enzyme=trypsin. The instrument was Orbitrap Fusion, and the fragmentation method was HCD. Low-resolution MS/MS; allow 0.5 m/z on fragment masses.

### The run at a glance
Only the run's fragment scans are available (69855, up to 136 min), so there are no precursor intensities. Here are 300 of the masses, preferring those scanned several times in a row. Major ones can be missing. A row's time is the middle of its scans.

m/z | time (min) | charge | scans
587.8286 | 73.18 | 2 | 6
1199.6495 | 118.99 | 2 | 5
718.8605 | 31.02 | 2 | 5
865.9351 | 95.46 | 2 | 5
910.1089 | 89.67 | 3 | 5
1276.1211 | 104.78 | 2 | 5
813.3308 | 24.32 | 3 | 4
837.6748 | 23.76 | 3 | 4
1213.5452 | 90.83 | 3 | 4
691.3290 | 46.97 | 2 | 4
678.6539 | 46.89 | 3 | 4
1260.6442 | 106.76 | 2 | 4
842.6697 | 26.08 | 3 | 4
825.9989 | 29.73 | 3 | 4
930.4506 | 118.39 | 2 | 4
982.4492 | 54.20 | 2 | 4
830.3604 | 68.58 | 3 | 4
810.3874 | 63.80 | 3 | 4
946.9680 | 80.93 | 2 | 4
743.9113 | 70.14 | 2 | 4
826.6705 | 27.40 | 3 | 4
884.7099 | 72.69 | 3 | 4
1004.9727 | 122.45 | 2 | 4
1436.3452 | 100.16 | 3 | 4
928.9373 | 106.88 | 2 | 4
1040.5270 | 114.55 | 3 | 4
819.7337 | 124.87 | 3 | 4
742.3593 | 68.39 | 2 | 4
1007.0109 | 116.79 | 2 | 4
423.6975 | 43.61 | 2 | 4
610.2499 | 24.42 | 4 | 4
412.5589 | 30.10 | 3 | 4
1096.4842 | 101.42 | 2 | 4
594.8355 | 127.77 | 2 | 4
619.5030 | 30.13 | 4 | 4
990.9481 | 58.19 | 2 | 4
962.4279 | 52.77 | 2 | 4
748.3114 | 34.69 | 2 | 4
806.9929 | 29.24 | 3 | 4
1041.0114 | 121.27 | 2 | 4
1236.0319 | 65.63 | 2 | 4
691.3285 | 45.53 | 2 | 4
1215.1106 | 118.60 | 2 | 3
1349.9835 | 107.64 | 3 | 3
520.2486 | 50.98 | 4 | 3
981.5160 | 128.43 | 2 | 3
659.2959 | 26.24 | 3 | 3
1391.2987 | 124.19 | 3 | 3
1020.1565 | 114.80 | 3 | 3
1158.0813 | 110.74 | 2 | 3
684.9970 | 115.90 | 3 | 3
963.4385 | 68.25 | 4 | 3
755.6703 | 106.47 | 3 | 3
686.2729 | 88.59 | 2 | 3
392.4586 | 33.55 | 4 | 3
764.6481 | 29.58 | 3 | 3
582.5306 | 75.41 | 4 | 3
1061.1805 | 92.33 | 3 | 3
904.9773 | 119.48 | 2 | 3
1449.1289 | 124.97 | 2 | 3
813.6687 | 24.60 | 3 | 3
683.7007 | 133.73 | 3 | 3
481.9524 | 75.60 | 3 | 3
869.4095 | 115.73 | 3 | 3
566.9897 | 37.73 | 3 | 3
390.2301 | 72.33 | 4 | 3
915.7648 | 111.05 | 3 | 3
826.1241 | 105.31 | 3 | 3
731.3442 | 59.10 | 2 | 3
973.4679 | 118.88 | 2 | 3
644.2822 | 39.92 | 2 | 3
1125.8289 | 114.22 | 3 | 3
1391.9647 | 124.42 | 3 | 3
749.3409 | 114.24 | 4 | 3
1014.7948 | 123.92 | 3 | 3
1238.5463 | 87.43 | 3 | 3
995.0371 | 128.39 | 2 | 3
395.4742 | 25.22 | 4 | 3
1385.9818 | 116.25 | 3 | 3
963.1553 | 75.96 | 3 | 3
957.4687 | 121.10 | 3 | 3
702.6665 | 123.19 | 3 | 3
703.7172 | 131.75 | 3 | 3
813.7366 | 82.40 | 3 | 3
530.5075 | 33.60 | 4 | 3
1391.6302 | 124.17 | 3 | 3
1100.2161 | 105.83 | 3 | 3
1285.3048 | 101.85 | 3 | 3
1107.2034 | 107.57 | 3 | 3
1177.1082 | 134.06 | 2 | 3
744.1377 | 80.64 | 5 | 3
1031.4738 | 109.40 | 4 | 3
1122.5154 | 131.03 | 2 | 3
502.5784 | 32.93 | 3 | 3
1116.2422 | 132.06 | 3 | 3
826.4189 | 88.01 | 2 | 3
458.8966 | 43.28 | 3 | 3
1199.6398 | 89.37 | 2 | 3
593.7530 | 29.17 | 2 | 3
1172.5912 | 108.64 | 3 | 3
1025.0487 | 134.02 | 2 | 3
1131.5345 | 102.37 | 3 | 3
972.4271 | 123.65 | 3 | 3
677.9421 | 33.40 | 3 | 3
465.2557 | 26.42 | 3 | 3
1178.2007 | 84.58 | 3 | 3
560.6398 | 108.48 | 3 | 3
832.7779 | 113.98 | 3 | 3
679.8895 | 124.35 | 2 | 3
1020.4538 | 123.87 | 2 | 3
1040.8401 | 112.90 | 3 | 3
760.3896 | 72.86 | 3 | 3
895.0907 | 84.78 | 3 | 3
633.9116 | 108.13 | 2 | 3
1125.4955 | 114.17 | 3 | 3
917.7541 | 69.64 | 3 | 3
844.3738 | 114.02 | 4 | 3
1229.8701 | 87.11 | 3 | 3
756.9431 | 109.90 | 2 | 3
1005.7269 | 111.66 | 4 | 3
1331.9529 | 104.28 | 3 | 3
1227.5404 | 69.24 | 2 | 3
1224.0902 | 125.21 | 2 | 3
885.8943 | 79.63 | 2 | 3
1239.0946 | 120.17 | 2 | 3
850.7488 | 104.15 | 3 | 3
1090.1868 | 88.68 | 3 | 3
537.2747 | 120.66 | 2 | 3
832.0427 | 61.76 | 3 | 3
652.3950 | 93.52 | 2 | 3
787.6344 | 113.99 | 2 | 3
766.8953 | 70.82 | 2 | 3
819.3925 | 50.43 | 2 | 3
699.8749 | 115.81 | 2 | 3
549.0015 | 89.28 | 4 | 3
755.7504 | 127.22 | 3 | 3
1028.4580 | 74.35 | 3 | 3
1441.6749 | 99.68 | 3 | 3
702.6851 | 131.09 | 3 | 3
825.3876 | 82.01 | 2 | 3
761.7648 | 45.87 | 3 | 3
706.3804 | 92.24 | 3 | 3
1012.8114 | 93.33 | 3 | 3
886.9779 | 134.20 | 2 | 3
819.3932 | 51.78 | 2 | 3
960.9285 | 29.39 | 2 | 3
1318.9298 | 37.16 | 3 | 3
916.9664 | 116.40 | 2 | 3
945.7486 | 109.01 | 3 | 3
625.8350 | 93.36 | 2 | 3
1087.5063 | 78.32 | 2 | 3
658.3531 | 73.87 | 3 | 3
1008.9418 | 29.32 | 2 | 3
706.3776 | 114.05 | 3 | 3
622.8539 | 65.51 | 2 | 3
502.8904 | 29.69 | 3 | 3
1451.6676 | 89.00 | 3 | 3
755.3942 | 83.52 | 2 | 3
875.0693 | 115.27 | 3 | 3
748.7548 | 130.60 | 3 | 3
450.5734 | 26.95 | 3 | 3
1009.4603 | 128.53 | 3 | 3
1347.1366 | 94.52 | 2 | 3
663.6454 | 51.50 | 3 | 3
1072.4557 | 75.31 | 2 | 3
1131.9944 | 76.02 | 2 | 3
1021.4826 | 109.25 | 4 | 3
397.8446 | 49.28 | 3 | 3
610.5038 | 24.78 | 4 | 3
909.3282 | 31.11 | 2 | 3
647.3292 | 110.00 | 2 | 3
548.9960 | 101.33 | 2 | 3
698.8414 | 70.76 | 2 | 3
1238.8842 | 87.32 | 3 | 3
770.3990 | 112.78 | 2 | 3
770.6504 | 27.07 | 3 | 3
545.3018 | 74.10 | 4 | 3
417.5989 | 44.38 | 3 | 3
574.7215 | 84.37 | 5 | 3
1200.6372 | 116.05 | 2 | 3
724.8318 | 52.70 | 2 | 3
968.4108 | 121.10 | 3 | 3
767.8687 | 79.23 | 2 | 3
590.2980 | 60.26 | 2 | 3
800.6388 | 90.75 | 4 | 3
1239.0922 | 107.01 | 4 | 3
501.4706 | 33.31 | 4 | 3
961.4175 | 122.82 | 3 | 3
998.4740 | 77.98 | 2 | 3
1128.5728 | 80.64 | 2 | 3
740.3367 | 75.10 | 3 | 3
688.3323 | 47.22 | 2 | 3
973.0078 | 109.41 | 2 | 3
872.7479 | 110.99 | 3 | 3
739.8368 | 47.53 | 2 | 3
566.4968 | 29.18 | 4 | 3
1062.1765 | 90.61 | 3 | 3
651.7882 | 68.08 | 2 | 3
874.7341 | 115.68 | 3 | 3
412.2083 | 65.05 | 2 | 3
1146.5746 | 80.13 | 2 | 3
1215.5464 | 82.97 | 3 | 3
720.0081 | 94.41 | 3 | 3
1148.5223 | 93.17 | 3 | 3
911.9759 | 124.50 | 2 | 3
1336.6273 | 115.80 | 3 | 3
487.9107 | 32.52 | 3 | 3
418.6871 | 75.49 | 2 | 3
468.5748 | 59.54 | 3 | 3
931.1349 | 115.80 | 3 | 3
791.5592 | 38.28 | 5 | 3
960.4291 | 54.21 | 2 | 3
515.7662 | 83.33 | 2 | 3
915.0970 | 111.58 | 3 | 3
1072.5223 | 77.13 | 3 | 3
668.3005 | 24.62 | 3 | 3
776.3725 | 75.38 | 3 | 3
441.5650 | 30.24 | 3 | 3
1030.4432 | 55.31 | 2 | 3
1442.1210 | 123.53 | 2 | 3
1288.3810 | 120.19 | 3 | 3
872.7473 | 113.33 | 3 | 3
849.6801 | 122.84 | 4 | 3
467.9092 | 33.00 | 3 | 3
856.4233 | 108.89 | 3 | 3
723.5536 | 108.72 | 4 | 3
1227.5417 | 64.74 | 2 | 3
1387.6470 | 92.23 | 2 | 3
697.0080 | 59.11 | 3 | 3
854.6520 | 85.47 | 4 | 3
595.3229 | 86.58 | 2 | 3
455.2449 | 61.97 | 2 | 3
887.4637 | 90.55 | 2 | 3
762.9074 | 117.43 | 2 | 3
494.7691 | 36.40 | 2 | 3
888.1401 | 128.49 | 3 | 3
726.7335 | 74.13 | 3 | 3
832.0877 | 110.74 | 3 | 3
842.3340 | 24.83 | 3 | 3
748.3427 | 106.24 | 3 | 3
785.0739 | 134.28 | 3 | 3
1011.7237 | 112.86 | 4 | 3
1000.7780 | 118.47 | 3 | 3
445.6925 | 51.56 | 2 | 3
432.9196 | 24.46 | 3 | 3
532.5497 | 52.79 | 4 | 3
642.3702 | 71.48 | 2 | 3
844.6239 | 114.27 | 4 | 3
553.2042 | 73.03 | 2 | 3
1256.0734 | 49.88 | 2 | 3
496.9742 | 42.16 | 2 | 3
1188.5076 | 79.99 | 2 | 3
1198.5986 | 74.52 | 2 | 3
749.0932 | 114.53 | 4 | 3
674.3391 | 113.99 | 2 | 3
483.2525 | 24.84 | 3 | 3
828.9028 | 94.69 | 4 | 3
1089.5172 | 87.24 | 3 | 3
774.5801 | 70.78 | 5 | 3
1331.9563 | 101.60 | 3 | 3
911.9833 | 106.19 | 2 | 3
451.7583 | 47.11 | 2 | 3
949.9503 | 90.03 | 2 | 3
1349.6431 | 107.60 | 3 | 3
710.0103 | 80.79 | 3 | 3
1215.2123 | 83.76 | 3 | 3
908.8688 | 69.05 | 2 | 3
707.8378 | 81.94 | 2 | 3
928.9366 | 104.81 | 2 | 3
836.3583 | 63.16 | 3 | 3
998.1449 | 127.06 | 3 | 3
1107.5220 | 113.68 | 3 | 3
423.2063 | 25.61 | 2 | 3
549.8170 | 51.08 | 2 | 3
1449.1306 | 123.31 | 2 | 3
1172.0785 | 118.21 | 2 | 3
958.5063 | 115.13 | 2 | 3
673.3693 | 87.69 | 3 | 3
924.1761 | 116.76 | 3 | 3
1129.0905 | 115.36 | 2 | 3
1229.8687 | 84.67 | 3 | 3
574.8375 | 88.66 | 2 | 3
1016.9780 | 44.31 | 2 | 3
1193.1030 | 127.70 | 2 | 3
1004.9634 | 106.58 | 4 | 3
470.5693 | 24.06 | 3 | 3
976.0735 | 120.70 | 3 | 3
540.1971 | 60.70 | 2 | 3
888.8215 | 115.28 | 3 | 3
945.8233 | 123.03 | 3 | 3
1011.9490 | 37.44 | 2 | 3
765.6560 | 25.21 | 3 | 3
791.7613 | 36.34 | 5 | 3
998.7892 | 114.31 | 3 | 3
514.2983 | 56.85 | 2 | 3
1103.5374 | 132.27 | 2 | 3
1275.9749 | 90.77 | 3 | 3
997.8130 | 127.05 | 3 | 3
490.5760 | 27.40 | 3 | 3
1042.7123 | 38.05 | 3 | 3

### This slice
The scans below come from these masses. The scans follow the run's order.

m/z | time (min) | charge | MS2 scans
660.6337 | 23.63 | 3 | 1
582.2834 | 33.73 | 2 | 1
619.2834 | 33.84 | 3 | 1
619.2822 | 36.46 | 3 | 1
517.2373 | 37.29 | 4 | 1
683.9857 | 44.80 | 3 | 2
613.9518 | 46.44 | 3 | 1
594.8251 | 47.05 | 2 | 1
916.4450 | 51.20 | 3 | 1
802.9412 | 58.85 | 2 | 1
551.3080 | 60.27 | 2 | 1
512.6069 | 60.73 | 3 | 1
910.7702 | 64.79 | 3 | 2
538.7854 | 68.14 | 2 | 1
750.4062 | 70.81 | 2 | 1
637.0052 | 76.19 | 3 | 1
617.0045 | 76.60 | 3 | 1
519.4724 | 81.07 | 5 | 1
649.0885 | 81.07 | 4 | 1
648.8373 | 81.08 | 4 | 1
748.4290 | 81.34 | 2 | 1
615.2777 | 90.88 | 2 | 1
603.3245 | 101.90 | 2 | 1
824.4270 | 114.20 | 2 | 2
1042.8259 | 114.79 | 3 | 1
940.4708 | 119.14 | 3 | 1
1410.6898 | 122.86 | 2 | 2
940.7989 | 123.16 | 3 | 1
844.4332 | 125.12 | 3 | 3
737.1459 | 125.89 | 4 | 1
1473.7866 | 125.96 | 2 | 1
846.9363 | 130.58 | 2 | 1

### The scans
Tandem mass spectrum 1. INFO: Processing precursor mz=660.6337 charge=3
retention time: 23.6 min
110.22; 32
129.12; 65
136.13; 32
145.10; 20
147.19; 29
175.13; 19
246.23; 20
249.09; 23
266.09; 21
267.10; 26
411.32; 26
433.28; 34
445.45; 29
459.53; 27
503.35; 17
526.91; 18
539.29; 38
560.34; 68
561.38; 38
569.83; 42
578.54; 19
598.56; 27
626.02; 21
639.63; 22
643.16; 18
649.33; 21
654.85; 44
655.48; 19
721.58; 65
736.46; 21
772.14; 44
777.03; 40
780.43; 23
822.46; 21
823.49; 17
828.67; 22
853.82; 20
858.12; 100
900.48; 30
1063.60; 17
Peaks accounted for: [(110.22, "Imm-H"), (129.12, "y1-H2O"), (136.13, "Imm-Y"), (147.19, "y1"), (175.13, "b2"), (246.23, "a3"), (411.32, "b4"), (459.53, "b9++"), (539.29, "b5"), (569.83, "y15+++"), (654.85, "parent-H2O+++"), (721.58, "y13++"), (736.46, "b14++"), (772.14, "b15++"), (780.43, "b8"), (853.82, "y15++ or b16++"), (900.48, "y8"), (1063.60, "y9")]
Proposed sequence: SSVHQPGSHYCQGCAYKK
Conf.: 90%

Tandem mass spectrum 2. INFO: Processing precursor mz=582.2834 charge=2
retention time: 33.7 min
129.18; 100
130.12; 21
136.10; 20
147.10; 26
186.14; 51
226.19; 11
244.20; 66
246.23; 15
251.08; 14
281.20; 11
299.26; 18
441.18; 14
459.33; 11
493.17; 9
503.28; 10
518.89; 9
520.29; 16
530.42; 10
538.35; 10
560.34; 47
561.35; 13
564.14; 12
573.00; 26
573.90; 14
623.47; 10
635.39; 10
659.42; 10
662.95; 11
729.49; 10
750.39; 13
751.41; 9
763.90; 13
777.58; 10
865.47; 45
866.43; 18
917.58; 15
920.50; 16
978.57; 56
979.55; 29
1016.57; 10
Peaks accounted for: [(129.18, "y1-H2O"), (147.10, "y1"), (186.14, "b2"), (226.19, "y2-H2O"), (244.20, "y2"), (281.20, "b3-H2O"), (299.26, "b3"), (503.28, "y4-NH3"), (520.29, "y4"), (635.39, "y5"), (750.39, "y6"), (865.47, "y7"), (866.43, "y7 isotope"), (920.50, "b8"), (978.57, "y8"), (979.55, "y8 isotope")]
Proposed sequence: GKIDN[Deamidated]DFEPK
Conf.: 98%

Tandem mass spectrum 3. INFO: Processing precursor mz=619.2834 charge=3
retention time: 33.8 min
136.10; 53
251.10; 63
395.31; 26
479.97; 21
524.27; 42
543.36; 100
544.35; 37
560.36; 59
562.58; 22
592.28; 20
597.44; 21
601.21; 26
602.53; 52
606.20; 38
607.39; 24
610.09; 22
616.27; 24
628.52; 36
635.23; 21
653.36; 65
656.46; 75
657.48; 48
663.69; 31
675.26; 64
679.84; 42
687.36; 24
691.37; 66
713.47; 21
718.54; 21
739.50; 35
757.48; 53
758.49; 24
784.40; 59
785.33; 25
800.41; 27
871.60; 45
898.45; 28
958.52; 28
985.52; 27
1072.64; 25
Peaks accounted for: [(395.31, "y3"), (479.97, "b9++"), (524.27, "y4"), (543.36, "b5"), (544.35, "b5 isotope"), (601.21, "y10++"), (602.53, "b11++"), (653.36, "y5"), (656.46, "b6"), (739.50, "b7-H2O"), (757.48, "b7"), (758.49, "b7 isotope"), (784.40, "y6"), (785.33, "y6 isotope"), (871.60, "b8"), (898.45, "y7"), (958.52, "b9"), (985.52, "y8"), (1072.64, "b10")]
Proposed sequence: RPTGMLTNSNMEEM[Oxidation]TK
Conf.: 99%

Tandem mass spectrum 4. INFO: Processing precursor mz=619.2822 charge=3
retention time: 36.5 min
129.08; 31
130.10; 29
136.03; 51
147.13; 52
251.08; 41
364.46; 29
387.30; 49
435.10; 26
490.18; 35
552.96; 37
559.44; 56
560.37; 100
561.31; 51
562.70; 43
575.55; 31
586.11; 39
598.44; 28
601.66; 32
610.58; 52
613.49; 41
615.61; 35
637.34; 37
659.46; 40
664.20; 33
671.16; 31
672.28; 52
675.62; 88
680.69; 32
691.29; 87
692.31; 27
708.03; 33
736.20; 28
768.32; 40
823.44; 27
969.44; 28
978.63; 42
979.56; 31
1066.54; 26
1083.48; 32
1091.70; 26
Peaks accounted for: [(129.08, "a1 or y1-H2O"), (147.13, "y1"), (387.30, "b7++"), (435.10, "b8-H2O++"), (610.58, "b11++"), (613.49, "parent-H2O+++"), (637.34, "y5"), (672.28, "b6"), (768.32, "y6"), (969.44, "y8"), (1083.48, "y9")]
Proposed sequence: RPTGM[Oxidation]LTNSNMEEMTK
Conf.: 90%

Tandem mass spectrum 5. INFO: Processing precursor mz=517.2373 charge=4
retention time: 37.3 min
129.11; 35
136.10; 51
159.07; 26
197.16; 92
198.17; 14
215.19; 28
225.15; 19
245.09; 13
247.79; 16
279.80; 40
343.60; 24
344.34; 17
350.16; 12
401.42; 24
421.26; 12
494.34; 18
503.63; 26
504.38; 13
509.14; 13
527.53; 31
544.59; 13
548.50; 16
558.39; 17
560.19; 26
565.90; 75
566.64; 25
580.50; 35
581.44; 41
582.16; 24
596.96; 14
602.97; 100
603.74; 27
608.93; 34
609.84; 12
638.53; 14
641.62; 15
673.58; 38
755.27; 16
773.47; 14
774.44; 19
Peaks accounted for: [(136.10, "Imm-Y"), (159.07, "Imm-W"), (215.19, "a2"), (225.15, "b2-H2O"), (279.80, "y4++ or b5++"), (401.42, "y6++"), (421.26, "y3"), (503.63, "y11+++ or b12+++"), (527.53, "y12+++"), (558.39, "y4 or b5"), (565.90, "y13+++"), (580.50, "y9++"), (608.93, "y14+++"), (673.58, "y10++"), (755.27, "y11++ or b12++")]
Proposed sequence: ELEDAYWKDDDKHVM[Oxidation]R
Conf.: 99%

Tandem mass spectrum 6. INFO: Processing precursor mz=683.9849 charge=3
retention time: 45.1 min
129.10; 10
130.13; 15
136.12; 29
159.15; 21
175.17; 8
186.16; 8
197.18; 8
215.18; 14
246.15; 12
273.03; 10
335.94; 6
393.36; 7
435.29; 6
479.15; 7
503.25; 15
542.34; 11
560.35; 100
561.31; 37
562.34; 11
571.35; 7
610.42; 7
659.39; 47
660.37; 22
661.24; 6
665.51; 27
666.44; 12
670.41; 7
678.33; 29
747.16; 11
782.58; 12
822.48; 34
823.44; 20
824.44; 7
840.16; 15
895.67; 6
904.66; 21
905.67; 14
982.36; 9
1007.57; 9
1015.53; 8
Compared with scan 5, the neutral mass is about 15.99 Da lighter. Shifted by that mass, divided by the ion's charge: that scan's y6++ to 393.36, y10++ to 665.51, y13+++ to 560.35.
Peaks accounted for: [(136.12, "Imm-Y"), (159.15, "Imm-W"), (175.17, "y1"), (215.18, "a2"), (335.94, "y5++"), (393.36, "y6++"), (542.34, "y4"), (560.35, "y13+++"), (665.51, "y10++"), (670.41, "y5"), (678.33, "parent-H2O+++"), (747.16, "y11++"), (782.58, "y12++"), (840.16, "y13++"), (904.66, "y14++"), (1015.53, "y8")]
Proposed sequence: ELEDAYWKDDDKHVMR
Conf.: 99%

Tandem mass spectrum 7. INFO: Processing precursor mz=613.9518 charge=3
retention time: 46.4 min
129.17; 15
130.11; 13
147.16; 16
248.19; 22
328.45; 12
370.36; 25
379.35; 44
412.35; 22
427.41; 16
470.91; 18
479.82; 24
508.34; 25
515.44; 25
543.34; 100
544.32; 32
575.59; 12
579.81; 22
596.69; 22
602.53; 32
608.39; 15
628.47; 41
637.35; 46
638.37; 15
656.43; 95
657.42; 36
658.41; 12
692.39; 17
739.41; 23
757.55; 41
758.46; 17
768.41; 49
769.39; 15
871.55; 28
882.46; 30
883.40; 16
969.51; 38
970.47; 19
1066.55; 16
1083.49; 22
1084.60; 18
Relative to scan 4, the neutral mass is about 15.99 Da lighter. Shared peaks include scan 4's y1, y5, y6, y8 and y9. Moved by the same mass, divided by the ion's charge: that scan's b6 to 656.43, b11++ to 602.53.
Peaks accounted for: [(129.17, "a1 or y1-H2O"), (147.16, "y1"), (248.19, "y2"), (379.35, "y3"), (412.35, "b4"), (427.41, "b8-H2O++"), (470.91, "b9-H2O++"), (479.82, "b9++"), (508.34, "y4"), (543.34, "b5"), (544.32, "b5 isotope"), (602.53, "b11++"), (608.39, "parent-H2O+++"), (628.47, "a6"), (637.35, "y5"), (638.37, "y5 isotope"), (656.43, "b6"), (657.42, "b6 isotope"), (739.41, "b7-H2O"), (757.55, "b7"), (758.46, "b7 isotope"), (768.41, "y6"), (769.39, "y6 isotope"), (871.55, "b8"), (882.46, "y7"), (883.40, "y7 isotope"), (969.51, "y8"), (970.47, "y8 isotope"), (1066.55, "y9-NH3"), (1083.49, "y9"), (1084.60, "y9 isotope")]
Proposed sequence: RPTGMLTNSNMEEMTK
Conf.: 99%

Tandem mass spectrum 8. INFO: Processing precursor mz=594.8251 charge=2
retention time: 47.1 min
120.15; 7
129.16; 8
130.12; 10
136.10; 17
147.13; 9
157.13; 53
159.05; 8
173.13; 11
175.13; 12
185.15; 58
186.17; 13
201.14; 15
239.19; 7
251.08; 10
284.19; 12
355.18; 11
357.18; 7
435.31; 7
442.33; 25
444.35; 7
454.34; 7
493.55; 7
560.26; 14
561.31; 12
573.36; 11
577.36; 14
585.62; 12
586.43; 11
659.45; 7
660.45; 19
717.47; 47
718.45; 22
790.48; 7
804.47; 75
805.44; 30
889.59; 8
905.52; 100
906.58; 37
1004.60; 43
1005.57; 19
Peaks accounted for: [(157.13, "a2 or y1-H2O"), (175.13, "y1"), (185.15, "b2"), (284.19, "b3"), (357.18, "a4"), (442.33, "y4"), (444.35, "a5"), (454.34, "b5-H2O"), (573.36, "y5"), (660.45, "y6"), (717.47, "y7"), (718.45, "y7 isotope"), (804.47, "y8"), (805.44, "y8 isotope"), (905.52, "y9"), (906.58, "y9 isotope"), (1004.60, "y10"), (1005.57, "y10 isotope")]
Proposed sequence: AIVTSGSMPVAR
Conf.: 99%

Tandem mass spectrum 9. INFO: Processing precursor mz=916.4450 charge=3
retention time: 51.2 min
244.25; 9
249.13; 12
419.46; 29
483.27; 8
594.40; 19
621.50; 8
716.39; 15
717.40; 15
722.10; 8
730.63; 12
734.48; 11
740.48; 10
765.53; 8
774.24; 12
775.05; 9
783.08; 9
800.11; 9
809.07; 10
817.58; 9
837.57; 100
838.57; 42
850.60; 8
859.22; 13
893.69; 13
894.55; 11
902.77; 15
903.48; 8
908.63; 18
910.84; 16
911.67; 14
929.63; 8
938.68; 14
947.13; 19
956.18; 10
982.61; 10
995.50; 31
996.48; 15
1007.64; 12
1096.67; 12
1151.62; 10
Peaks accounted for: [(244.25, "y2"), (249.13, "b2-NH3"), (419.46, "y8++"), (483.27, "b4-NH3"), (716.39, "b6-H2O"), (734.48, "b6"), (740.48, "y7"), (783.08, "b14++"), (817.58, "b15-H2O++"), (837.57, "y8"), (838.57, "y8 isotope"), (908.63, "y9"), (910.84, "parent-H2O+++"), (947.13, "b18-H2O++"), (956.18, "b18++"), (995.50, "y10 or b19-H2O++"), (1007.64, "y20++"), (1096.67, "y11")]
Proposed sequence: QHFSPHPWTSASNSSTSAPPTLGQPK
Conf.: 90%

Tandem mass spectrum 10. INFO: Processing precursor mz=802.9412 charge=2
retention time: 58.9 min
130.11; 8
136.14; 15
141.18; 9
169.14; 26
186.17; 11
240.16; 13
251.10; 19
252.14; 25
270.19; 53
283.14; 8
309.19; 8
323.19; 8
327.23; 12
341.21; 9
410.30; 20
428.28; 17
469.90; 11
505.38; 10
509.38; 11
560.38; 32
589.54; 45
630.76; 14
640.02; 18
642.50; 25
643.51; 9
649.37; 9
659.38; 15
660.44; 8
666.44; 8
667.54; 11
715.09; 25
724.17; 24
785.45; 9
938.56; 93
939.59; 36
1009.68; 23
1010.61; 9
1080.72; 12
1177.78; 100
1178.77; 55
Peaks accounted for: [(309.19, "b4-H2O"), (327.23, "b4"), (410.30, "b5-H2O"), (428.28, "b5"), (469.90, "y9++"), (505.38, "y10++"), (589.54, "y12++"), (640.02, "y13++"), (642.50, "y6"), (643.51, "y6 isotope"), (649.37, "b8-H2O"), (666.44, "y14-H2O++"), (667.54, "b8"), (938.56, "y9"), (939.59, "y9 isotope"), (1009.68, "y10"), (1010.61, "y10 isotope"), (1080.72, "y11"), (1177.78, "y12"), (1178.77, "y12 isotope")]
Proposed sequence: AAP[Oxidation]ATPAAPAQPGLLSR
Conf.: 30%

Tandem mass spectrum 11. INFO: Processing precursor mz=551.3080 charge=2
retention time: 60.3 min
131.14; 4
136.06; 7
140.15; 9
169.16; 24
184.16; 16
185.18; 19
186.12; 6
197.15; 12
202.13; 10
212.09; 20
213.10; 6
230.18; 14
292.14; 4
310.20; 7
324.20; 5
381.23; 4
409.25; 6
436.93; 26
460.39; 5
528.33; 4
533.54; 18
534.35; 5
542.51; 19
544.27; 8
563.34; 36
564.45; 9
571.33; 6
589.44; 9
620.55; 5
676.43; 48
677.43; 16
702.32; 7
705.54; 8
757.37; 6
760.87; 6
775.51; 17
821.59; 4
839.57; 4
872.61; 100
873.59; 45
Peaks accounted for: [(202.13, "a2"), (212.09, "b2-H2O"), (230.18, "b2"), (310.20, "b3-NH3"), (409.25, "b4-NH3"), (436.93, "y8++"), (460.39, "y4"), (542.51, "parent-H2O++"), (563.34, "y5"), (564.45, "y5 isotope"), (676.43, "y6"), (677.43, "y6 isotope"), (775.51, "y7"), (839.57, "b8-NH3"), (872.61, "y8"), (873.59, "y8 isotope")]
Proposed sequence: QTPVICLTAR
Conf.: 90%

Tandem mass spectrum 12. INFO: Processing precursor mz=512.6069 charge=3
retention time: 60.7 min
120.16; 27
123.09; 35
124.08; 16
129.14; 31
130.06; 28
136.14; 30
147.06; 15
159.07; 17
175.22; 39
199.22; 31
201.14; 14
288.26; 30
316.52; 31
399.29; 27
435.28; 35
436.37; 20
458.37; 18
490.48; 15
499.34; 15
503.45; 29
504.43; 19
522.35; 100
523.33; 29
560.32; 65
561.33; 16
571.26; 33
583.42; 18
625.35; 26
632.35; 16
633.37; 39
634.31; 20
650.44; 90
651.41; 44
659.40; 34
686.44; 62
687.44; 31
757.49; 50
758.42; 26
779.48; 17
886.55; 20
Peaks accounted for: [(120.16, "Imm-F"), (175.22, "y1"), (288.26, "y2"), (435.28, "y3"), (458.37, "b4"), (522.35, "y4"), (523.33, "y4 isotope"), (571.26, "b5"), (583.42, "y10++"), (632.35, "y5-H2O"), (633.37, "y5-NH3"), (634.31, "y5-NH3 isotope"), (650.44, "y5"), (651.41, "y5 isotope"), (686.44, "b6"), (687.44, "b6 isotope"), (757.49, "b7"), (758.42, "b7 isotope"), (779.48, "y6"), (886.55, "b8")]
Proposed sequence: KLESLDAEQSFIR
Conf.: 99%

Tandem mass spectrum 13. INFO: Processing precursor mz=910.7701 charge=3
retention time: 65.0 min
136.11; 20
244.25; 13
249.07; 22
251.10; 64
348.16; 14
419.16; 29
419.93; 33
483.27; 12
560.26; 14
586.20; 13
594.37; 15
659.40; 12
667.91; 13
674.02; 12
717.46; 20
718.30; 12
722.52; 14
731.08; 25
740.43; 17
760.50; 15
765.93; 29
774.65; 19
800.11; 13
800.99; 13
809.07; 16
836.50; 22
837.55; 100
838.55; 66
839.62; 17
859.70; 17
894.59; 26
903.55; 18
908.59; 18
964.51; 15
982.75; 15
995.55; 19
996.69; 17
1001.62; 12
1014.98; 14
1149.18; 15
Against scan 9, the neutral mass is about 17.02 Da lighter. The peaks in common include scan 9's y2, y7, y8 and y9. Moved by the same mass, divided by the ion's charge: that scan's b6 to 717.46, b14++ to 774.65.
Peaks accounted for: [(244.25, "y2"), (249.07, "b2"), (483.27, "b4"), (674.02, "b12++"), (717.46, "b6"), (718.30, "b6 isotope"), (731.08, "b13++"), (740.43, "y7"), (774.65, "b14++"), (809.07, "b15-H2O++"), (837.55, "y8"), (838.55, "y8 isotope"), (908.59, "y9"), (995.55, "y10")]
Proposed sequence: [Gln->pyro-Glu]-QHFSPHPWTSASNSSTSAPPTLGQPK
Conf.: 90%

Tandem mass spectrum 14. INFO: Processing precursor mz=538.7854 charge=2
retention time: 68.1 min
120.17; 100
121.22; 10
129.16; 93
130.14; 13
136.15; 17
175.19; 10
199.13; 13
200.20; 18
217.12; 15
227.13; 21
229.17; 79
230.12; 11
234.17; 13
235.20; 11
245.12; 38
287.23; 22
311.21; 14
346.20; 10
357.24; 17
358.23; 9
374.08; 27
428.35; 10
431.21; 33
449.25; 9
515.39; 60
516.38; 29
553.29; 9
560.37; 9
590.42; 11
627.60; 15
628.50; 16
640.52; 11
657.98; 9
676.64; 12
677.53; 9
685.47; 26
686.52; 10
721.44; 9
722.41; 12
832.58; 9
Peaks accounted for: [(120.17, "Imm-F"), (217.12, "a2"), (227.13, "b2-H2O"), (229.17, "y2"), (245.12, "b2"), (357.24, "y3"), (374.08, "b3-H2O"), (428.35, "y4"), (431.21, "b4-H2O"), (449.25, "b4"), (515.39, "y5"), (628.50, "y6"), (685.47, "y7"), (686.52, "y7 isotope"), (832.58, "y8")]
Proposed sequence: EDFGISAKPI
Conf.: 99%

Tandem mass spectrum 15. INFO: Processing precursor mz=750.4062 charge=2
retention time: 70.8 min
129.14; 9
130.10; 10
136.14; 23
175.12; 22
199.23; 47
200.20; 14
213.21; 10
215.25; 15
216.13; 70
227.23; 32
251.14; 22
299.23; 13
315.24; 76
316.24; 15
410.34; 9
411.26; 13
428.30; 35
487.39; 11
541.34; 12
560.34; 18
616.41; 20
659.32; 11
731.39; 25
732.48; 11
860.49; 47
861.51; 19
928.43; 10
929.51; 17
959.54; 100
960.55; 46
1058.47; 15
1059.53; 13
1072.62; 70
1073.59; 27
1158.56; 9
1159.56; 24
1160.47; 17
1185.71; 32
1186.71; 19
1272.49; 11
Peaks accounted for: [(175.12, "y1"), (216.13, "b2"), (315.24, "b3"), (410.34, "b4-H2O"), (411.26, "b4-NH3"), (428.30, "b4"), (487.39, "y4"), (541.34, "b5"), (616.41, "y5"), (731.39, "y6"), (732.48, "y6 isotope"), (860.49, "y7"), (861.51, "y7 isotope"), (959.54, "y8"), (960.55, "y8 isotope"), (1072.62, "y9"), (1073.59, "y9 isotope"), (1185.71, "y10"), (1186.71, "y10 isotope")]
Proposed sequence: TNVLIVEDEQAIR
Conf.: 99%

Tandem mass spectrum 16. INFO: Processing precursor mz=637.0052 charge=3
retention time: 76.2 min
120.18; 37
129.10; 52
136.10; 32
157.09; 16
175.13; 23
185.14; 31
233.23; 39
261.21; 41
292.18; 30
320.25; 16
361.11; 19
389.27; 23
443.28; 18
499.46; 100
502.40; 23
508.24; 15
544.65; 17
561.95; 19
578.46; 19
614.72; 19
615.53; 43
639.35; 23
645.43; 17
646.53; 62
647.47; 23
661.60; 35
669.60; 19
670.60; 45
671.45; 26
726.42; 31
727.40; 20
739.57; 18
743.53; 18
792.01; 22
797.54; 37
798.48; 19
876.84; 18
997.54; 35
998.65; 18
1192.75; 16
Peaks accounted for: none made
Proposed sequence: none found

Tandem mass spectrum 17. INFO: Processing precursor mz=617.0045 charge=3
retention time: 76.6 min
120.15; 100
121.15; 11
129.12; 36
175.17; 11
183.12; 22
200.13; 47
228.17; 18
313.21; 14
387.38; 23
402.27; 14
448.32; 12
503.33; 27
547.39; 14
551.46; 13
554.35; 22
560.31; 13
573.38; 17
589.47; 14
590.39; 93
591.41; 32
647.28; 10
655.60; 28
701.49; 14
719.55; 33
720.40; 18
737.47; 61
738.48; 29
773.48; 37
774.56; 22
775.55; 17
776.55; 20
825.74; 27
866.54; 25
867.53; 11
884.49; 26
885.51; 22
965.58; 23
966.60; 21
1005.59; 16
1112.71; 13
Peaks accounted for: [(120.15, "Imm-F"), (175.17, "y1"), (183.12, "b2-NH3"), (200.13, "b2"), (313.21, "b3"), (402.27, "y3"), (503.33, "y4"), (573.38, "y5-NH3"), (590.39, "y5"), (591.41, "y5 isotope"), (655.60, "y12++"), (719.55, "y13++"), (737.47, "y6"), (738.48, "y6 isotope"), (825.74, "y15++"), (866.54, "b9"), (867.53, "b9 isotope"), (884.49, "y7"), (965.58, "b10"), (1112.71, "b11")]
Proposed sequence: AQLVKPGGDVFFSTLNR
Conf.: 99%

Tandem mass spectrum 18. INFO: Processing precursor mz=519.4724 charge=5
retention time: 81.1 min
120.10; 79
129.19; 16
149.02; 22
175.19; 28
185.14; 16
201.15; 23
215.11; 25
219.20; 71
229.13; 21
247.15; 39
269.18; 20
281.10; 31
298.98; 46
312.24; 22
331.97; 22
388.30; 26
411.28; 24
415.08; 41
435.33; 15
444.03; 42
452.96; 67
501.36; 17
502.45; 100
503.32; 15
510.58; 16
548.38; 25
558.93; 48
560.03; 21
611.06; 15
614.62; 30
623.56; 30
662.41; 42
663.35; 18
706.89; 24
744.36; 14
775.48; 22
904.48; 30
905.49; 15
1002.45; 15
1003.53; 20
Peaks accounted for: [(120.10, "Imm-F"), (175.19, "y1"), (219.20, "a2"), (247.15, "b2"), (312.24, "y2"), (331.97, "y5++"), (388.30, "y6++"), (411.28, "y3"), (452.96, "y7++"), (502.45, "y8++"), (548.38, "y4"), (558.93, "y9++"), (623.56, "y10++"), (662.41, "y5"), (663.35, "y5 isotope"), (706.89, "y19+++"), (775.48, "y6"), (904.48, "y7"), (905.49, "y7 isotope"), (1003.53, "y8")]
Proposed sequence: FVVECDGEKAGLVELVEINHVHR with an M+1 precursor
Conf.: 90%

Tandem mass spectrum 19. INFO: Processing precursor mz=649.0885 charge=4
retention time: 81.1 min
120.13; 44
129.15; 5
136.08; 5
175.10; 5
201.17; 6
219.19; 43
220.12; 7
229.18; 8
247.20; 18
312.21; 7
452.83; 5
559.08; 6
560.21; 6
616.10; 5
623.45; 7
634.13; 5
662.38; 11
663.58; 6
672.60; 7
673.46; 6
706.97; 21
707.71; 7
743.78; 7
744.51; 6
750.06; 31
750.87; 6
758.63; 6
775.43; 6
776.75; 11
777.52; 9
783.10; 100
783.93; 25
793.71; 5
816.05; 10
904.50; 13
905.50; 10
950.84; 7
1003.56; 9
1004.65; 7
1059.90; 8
Peaks accounted for: [(120.13, "Imm-F"), (175.10, "y1"), (219.19, "a2"), (229.18, "b2-H2O"), (247.20, "b2"), (312.21, "y2"), (452.83, "y7++"), (560.21, "b5-H2O"), (623.45, "y10++"), (662.38, "y5"), (706.97, "y19+++"), (750.06, "y20+++"), (775.43, "y6"), (783.10, "y21+++"), (793.71, "y14++"), (816.05, "y22+++"), (904.50, "y7"), (950.84, "y17++"), (1003.56, "y8"), (1004.65, "y8 isotope"), (1059.90, "y19++")]
Proposed sequence: FVVECDGEKAGLVELVEINHVHR with an M+1 precursor
Conf.: 90%

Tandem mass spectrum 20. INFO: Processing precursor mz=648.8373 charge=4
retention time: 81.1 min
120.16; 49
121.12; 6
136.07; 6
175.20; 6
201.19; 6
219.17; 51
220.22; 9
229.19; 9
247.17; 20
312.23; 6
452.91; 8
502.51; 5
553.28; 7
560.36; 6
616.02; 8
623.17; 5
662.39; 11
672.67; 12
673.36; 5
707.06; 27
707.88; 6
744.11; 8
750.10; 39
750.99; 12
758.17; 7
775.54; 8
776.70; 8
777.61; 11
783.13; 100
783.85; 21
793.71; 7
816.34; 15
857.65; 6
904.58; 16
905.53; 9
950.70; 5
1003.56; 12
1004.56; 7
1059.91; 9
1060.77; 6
Peaks accounted for: [(120.16, "Imm-F"), (175.20, "y1"), (219.17, "a2"), (229.19, "b2-H2O"), (247.17, "b2"), (312.23, "y2"), (452.91, "y7++"), (502.51, "y8++"), (560.36, "b5-H2O"), (616.02, "b12-H2O++"), (662.39, "y5"), (673.36, "y11++"), (707.06, "y19+++"), (750.10, "y20+++"), (758.17, "y13++"), (775.54, "y6"), (783.13, "y21+++"), (793.71, "y14++"), (857.65, "y15++"), (904.58, "y7"), (905.53, "y7 isotope"), (950.70, "y17++"), (1003.56, "y8"), (1004.56, "y8 isotope"), (1059.91, "y19++")]
Proposed sequence: FVVECDGEKAGLVELVEINHVHR
Conf.: 90%

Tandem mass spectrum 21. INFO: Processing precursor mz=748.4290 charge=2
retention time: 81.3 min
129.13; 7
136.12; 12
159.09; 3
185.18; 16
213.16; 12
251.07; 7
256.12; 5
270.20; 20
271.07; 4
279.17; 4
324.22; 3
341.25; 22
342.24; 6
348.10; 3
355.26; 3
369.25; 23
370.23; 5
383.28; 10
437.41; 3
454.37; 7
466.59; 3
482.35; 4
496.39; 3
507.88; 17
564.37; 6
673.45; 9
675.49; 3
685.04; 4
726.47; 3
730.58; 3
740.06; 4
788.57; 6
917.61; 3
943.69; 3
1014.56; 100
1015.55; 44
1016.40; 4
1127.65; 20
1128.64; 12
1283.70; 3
Peaks accounted for: [(185.18, "a2"), (213.16, "b2"), (270.20, "b3"), (341.25, "a4 or y3-H2O"), (369.25, "b4"), (370.23, "b4 isotope"), (454.37, "a5"), (482.35, "b5"), (507.88, "y9++"), (564.37, "y10++"), (673.45, "y6"), (788.57, "y7"), (917.61, "y8"), (1014.56, "y9"), (1015.55, "y9 isotope"), (1127.65, "y10"), (1128.64, "y10 isotope"), (1283.70, "y12")]
Proposed sequence: LVGVIPEDQSVLRA
Conf.: 99%

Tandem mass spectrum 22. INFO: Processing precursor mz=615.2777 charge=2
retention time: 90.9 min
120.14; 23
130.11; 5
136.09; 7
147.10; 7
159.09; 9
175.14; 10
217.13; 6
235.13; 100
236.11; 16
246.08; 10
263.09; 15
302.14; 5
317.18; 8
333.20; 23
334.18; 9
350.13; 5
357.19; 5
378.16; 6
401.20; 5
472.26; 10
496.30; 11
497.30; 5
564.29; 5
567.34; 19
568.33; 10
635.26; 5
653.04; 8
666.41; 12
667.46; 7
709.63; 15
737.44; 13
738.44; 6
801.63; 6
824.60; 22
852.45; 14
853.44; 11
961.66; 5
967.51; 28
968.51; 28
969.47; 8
Peaks accounted for: [(120.14, "Imm-F"), (130.11, "y1-NH3"), (136.09, "Imm-Y"), (147.10, "y1"), (159.09, "Imm-W"), (235.13, "a2"), (246.08, "b2-NH3"), (263.09, "b2"), (333.20, "y2"), (350.13, "a3"), (378.16, "b3"), (496.30, "y3"), (564.29, "b5"), (567.34, "y4"), (635.26, "a6"), (666.41, "y5"), (737.44, "y6"), (738.44, "y6 isotope"), (852.45, "y7"), (967.51, "y8")]
Proposed sequence: DFDDAVAYWK
Conf.: 99%

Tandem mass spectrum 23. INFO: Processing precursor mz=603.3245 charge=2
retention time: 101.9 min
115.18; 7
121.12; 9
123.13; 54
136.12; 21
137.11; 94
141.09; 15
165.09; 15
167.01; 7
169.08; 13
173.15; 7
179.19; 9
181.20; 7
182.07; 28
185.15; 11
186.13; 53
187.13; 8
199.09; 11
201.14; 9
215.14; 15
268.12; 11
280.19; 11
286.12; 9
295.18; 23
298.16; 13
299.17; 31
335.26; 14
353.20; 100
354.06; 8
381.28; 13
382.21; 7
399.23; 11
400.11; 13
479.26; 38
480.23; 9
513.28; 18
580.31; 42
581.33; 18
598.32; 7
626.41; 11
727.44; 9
Peaks accounted for: [(136.12, "Imm-Y"), (165.09, "y1-NH3"), (169.08, "b2-NH3"), (182.07, "y1"), (186.13, "b2"), (295.18, "y2"), (299.17, "b3"), (382.21, "y3"), (479.26, "y4"), (480.23, "y4 isotope"), (580.31, "y5"), (581.33, "y5 isotope"), (598.32, "a6"), (626.41, "b6"), (727.44, "b7")]
Proposed sequence: GQIIDVTPSLY
Conf.: 50%
Close rivals: GQIIDVTPSIY, probability 50%

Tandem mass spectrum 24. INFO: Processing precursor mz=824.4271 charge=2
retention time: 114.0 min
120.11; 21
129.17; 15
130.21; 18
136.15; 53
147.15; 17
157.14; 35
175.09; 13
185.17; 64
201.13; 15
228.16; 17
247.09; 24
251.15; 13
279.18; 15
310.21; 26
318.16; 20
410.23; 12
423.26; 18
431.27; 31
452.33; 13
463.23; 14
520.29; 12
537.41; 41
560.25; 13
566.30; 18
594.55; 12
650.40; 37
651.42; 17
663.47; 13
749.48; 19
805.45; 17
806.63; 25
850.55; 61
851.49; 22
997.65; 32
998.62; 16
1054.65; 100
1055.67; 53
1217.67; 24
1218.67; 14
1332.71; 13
Peaks accounted for: [(120.11, "Imm-F"), (129.17, "y1-H2O"), (130.21, "y1-NH3"), (136.15, "Imm-Y"), (147.15, "y1"), (157.14, "a2"), (185.17, "b2"), (310.21, "y2"), (423.26, "y3"), (431.27, "b4"), (520.29, "y4-NH3"), (537.41, "y4"), (566.30, "a5"), (650.40, "y5"), (749.48, "y6"), (850.55, "y7"), (851.49, "y7 isotope"), (997.65, "y8"), (998.62, "y8 isotope"), (1054.65, "y9"), (1055.67, "y9 isotope"), (1217.67, "y10"), (1218.67, "y10 isotope"), (1332.71, "y11")]
Proposed sequence: LAMDYGFTVLNLYK
Conf.: 99%

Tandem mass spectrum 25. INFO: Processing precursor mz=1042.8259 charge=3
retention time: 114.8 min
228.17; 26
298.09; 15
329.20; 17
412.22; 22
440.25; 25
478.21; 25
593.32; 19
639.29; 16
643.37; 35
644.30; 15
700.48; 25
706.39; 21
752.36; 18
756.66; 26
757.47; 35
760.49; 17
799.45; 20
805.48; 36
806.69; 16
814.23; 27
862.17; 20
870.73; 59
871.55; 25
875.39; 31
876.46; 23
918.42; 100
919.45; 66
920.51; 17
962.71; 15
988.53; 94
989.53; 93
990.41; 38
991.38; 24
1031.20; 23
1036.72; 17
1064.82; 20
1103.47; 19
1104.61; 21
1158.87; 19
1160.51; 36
Peaks accounted for: [(478.21, "y4"), (593.32, "y5"), (643.37, "b11++ or b5-H2O"), (700.48, "b12++"), (706.39, "y6"), (760.49, "b6"), (814.23, "b14++"), (870.73, "b15++"), (875.39, "b7"), (918.42, "y8"), (919.45, "y8 isotope"), (988.53, "b8"), (1103.47, "y10"), (1160.51, "y11")]
Proposed sequence: NFFDHVDIPAENINLLNGNAPDIDAECR
Conf.: 90%

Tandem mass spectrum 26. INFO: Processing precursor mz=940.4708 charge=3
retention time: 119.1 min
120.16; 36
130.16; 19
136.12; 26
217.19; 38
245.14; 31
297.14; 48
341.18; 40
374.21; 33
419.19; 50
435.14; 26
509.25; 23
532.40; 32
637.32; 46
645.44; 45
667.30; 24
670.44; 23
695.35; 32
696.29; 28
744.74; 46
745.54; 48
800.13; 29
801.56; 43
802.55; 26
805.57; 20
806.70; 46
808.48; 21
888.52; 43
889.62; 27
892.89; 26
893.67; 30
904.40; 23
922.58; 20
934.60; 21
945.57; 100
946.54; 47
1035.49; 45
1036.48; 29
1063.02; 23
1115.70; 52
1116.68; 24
Peaks accounted for: [(120.16, "Imm-F"), (130.16, "y1-NH3"), (217.19, "y2-NH3"), (419.19, "y4"), (532.40, "y5"), (645.44, "y6"), (667.30, "a6"), (695.35, "b6"), (744.74, "y15++ or y7"), (800.13, "y16-H2O++"), (801.56, "y8"), (802.55, "y8 isotope"), (888.52, "y9"), (889.62, "y9 isotope"), (892.89, "y18++"), (934.60, "parent-H2O+++"), (945.57, "y10"), (946.54, "y10 isotope"), (1035.49, "b9"), (1036.48, "b9 isotope"), (1063.02, "y21++"), (1115.70, "y12"), (1116.68, "y12 isotope")]
Proposed sequence: FFGDDLPDQPAQPFEGLGSGVIINASK
Conf.: 90%

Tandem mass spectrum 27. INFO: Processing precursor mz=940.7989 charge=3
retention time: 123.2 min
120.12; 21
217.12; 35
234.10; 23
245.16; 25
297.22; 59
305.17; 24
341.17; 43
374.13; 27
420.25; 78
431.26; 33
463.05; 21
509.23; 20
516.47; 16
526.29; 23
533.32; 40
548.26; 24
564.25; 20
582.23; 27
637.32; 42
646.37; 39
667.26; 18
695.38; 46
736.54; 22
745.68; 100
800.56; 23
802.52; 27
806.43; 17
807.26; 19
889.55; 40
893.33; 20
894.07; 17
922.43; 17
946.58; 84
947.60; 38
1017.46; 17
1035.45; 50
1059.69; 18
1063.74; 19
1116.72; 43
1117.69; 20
Compared with scan 26, this peptide measures about 0.98 Da heavier. The peaks in common include scan 26's b6, b9 and y18++.
Peaks accounted for: [(120.12, "Imm-F"), (217.12, "y2-NH3"), (234.10, "y2"), (305.17, "y3"), (420.25, "y4"), (533.32, "y5"), (564.25, "b5-H2O"), (582.23, "b5"), (646.37, "y6"), (695.38, "b6"), (736.54, "y15-H2O++"), (745.68, "y15++"), (800.56, "y16-H2O++"), (802.52, "y8"), (889.55, "y9"), (893.33, "y18++"), (946.58, "y10"), (947.60, "y10 isotope"), (1017.46, "b9-H2O"), (1035.45, "b9"), (1059.69, "y11"), (1063.74, "y21++"), (1116.72, "y12"), (1117.69, "y12 isotope")]
Proposed sequence: FFGDDLPDQPAQPFEGLGSGVIIN[Deamidated]ASK
Conf.: 98%

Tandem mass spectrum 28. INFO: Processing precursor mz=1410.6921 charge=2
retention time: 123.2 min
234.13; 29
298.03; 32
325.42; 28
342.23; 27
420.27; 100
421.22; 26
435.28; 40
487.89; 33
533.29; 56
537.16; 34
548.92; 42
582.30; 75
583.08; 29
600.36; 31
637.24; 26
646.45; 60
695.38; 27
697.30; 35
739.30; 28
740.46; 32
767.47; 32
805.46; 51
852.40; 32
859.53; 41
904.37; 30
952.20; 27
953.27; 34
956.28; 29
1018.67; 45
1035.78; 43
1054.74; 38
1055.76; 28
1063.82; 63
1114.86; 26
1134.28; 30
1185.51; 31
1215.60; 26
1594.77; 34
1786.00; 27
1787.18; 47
Same neutral mass as scan 27, in a different charge state and at about the same time. Recurring here: scan 27's b5, b6, y2, y4, y5, y6 and y21++.
Peaks accounted for: [(234.13, "y2"), (420.27, "y4"), (421.22, "y4 isotope"), (533.29, "y5"), (582.30, "b5"), (646.45, "y6"), (695.38, "b6"), (697.30, "y14++"), (1063.82, "y21++"), (1185.51, "b11-H2O"), (1786.00, "y18")]
Proposed sequence: FFGDDLPDQPAQPFEGLGSGVIIN[Deamidated]ASK
Conf.: 80%

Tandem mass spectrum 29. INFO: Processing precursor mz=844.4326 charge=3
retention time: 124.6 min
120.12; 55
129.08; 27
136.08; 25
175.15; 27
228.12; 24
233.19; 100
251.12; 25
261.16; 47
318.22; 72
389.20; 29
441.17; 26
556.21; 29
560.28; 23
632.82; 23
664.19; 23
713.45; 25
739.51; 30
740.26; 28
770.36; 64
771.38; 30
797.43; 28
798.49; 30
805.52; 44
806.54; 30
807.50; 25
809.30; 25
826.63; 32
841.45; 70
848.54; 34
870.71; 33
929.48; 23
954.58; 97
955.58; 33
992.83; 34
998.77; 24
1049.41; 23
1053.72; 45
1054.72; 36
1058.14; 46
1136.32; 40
Peaks accounted for: [(120.12, "Imm-F"), (175.15, "y1"), (233.19, "a2"), (261.16, "b2"), (318.22, "b3"), (441.17, "y3"), (556.21, "y4"), (632.82, "b13++"), (740.26, "b15++"), (770.36, "y6"), (771.38, "y6 isotope"), (826.63, "y15++"), (841.45, "y7"), (954.58, "y8"), (955.58, "y8 isotope"), (992.83, "y19++"), (1053.72, "y9"), (1054.72, "y9 isotope"), (1058.14, "y20++"), (1136.32, "y22++")]
Proposed sequence: FIGVMSGTSLDGVDVVLATIDEHR
Conf.: 99%

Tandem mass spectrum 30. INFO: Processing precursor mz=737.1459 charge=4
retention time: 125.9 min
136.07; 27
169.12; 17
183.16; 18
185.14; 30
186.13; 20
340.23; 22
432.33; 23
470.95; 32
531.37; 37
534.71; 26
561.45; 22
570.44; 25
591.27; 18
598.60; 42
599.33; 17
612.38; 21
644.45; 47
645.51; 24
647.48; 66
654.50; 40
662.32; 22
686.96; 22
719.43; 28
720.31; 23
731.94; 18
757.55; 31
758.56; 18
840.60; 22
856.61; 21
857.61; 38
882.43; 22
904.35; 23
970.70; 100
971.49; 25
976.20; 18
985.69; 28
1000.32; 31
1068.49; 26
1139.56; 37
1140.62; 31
Peaks accounted for: [(169.12, "b2-NH3"), (432.33, "y4"), (531.37, "y5"), (534.71, "b10++"), (570.44, "b11++"), (598.60, "y11++"), (644.45, "y6"), (645.51, "y6 isotope"), (654.50, "b13++"), (757.55, "y7"), (758.56, "y7 isotope"), (840.60, "b17++"), (856.61, "y8"), (882.43, "b8"), (904.35, "y18++"), (985.69, "y9"), (1068.49, "b10"), (1139.56, "b11"), (1140.62, "b11 isotope")]
Proposed sequence: NAERPEGQGEAPALSGDAPLEVLLVTLAK
Conf.: 99%

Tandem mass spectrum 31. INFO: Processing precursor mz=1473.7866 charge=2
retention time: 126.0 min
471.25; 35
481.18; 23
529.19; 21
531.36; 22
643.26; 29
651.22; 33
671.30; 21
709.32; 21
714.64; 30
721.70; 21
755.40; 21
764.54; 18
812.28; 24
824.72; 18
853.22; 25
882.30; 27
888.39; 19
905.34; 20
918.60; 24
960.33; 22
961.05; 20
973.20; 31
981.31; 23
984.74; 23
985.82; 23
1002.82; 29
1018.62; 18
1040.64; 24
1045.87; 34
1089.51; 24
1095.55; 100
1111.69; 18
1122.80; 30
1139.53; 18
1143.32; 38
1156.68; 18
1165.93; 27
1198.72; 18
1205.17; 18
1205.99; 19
Peaks accounted for: [(643.26, "y5"), (1040.64, "b10"), (1045.87, "y18++")]
Proposed sequence: LNLTEVEGLADLIHAETEAQRRQALR
Conf.: 30%

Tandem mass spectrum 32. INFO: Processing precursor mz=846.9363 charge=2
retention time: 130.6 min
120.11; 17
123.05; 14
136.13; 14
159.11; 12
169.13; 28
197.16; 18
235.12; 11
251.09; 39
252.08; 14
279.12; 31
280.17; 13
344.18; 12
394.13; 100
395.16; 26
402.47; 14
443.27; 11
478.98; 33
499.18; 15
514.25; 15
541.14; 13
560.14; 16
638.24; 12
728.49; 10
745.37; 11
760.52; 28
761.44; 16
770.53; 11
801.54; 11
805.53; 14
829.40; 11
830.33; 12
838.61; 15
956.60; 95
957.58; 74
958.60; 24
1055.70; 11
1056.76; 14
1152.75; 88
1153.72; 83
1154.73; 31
Peaks accounted for: [(120.11, "Imm-F"), (136.13, "Imm-Y"), (251.09, "a2"), (279.12, "b2"), (394.13, "b3"), (395.16, "b3 isotope"), (478.98, "y8++"), (514.25, "y4"), (541.14, "b4"), (638.24, "b5"), (760.52, "y6"), (761.44, "y6 isotope"), (956.60, "y8"), (957.58, "y8 isotope"), (1055.70, "y9"), (1152.75, "y10")]
Proposed sequence: DYDFPVPVFVLPER
Conf.: 99%

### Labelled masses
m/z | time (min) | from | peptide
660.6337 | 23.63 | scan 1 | SSVHQPGSHYCQGCAYKK
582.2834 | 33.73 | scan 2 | GKIDN[Deamidated]DFEPK
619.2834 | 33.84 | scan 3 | RPTGMLTNSNMEEM[Oxidation]TK
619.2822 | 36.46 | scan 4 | RPTGM[Oxidation]LTNSNMEEMTK
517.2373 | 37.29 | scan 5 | ELEDAYWKDDDKHVM[Oxidation]R
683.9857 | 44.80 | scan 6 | ELEDAYWKDDDKHVMR
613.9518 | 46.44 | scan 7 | RPTGMLTNSNMEEMTK
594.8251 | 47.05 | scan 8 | AIVTSGSMPVAR
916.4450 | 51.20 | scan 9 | QHFSPHPWTSASNSSTSAPPTLGQPK
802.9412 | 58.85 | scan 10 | AAP[Oxidation]ATPAAPAQPGLLSR (only a guess)
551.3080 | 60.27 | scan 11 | QTPVICLTAR
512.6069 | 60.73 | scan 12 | KLESLDAEQSFIR
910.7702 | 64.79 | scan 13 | [Gln->pyro-Glu]-QHFSPHPWTSASNSSTSAPPTLGQPK
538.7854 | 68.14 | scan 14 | EDFGISAKPI
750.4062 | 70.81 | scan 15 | TNVLIVEDEQAIR
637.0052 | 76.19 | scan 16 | unknown
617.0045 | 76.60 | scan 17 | AQLVKPGGDVFFSTLNR
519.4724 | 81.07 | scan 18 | FVVECDGEKAGLVELVEINHVHR with an M+1 precursor
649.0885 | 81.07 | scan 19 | FVVECDGEKAGLVELVEINHVHR with an M+1 precursor
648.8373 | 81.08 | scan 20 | FVVECDGEKAGLVELVEINHVHR
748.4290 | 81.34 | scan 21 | LVGVIPEDQSVLRA
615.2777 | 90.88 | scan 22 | DFDDAVAYWK
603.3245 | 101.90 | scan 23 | GQIIDVTPSLY (I or L uncertain)
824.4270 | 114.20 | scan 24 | LAMDYGFTVLNLYK
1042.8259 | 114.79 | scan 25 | NFFDHVDIPAENINLLNGNAPDIDAECR
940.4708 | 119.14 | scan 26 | FFGDDLPDQPAQPFEGLGSGVIINASK
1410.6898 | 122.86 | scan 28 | FFGDDLPDQPAQPFEGLGSGVIIN[Deamidated]ASK (uncertain)
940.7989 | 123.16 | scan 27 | FFGDDLPDQPAQPFEGLGSGVIIN[Deamidated]ASK
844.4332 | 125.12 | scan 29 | FIGVMSGTSLDGVDVVLATIDEHR
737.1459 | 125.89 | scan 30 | NAERPEGQGEAPALSGDAPLEVLLVTLAK
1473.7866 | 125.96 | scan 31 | LNLTEVEGLADLIHAETEAQRRQALR (only a guess)
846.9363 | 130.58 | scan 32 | DYDFPVPVFVLPER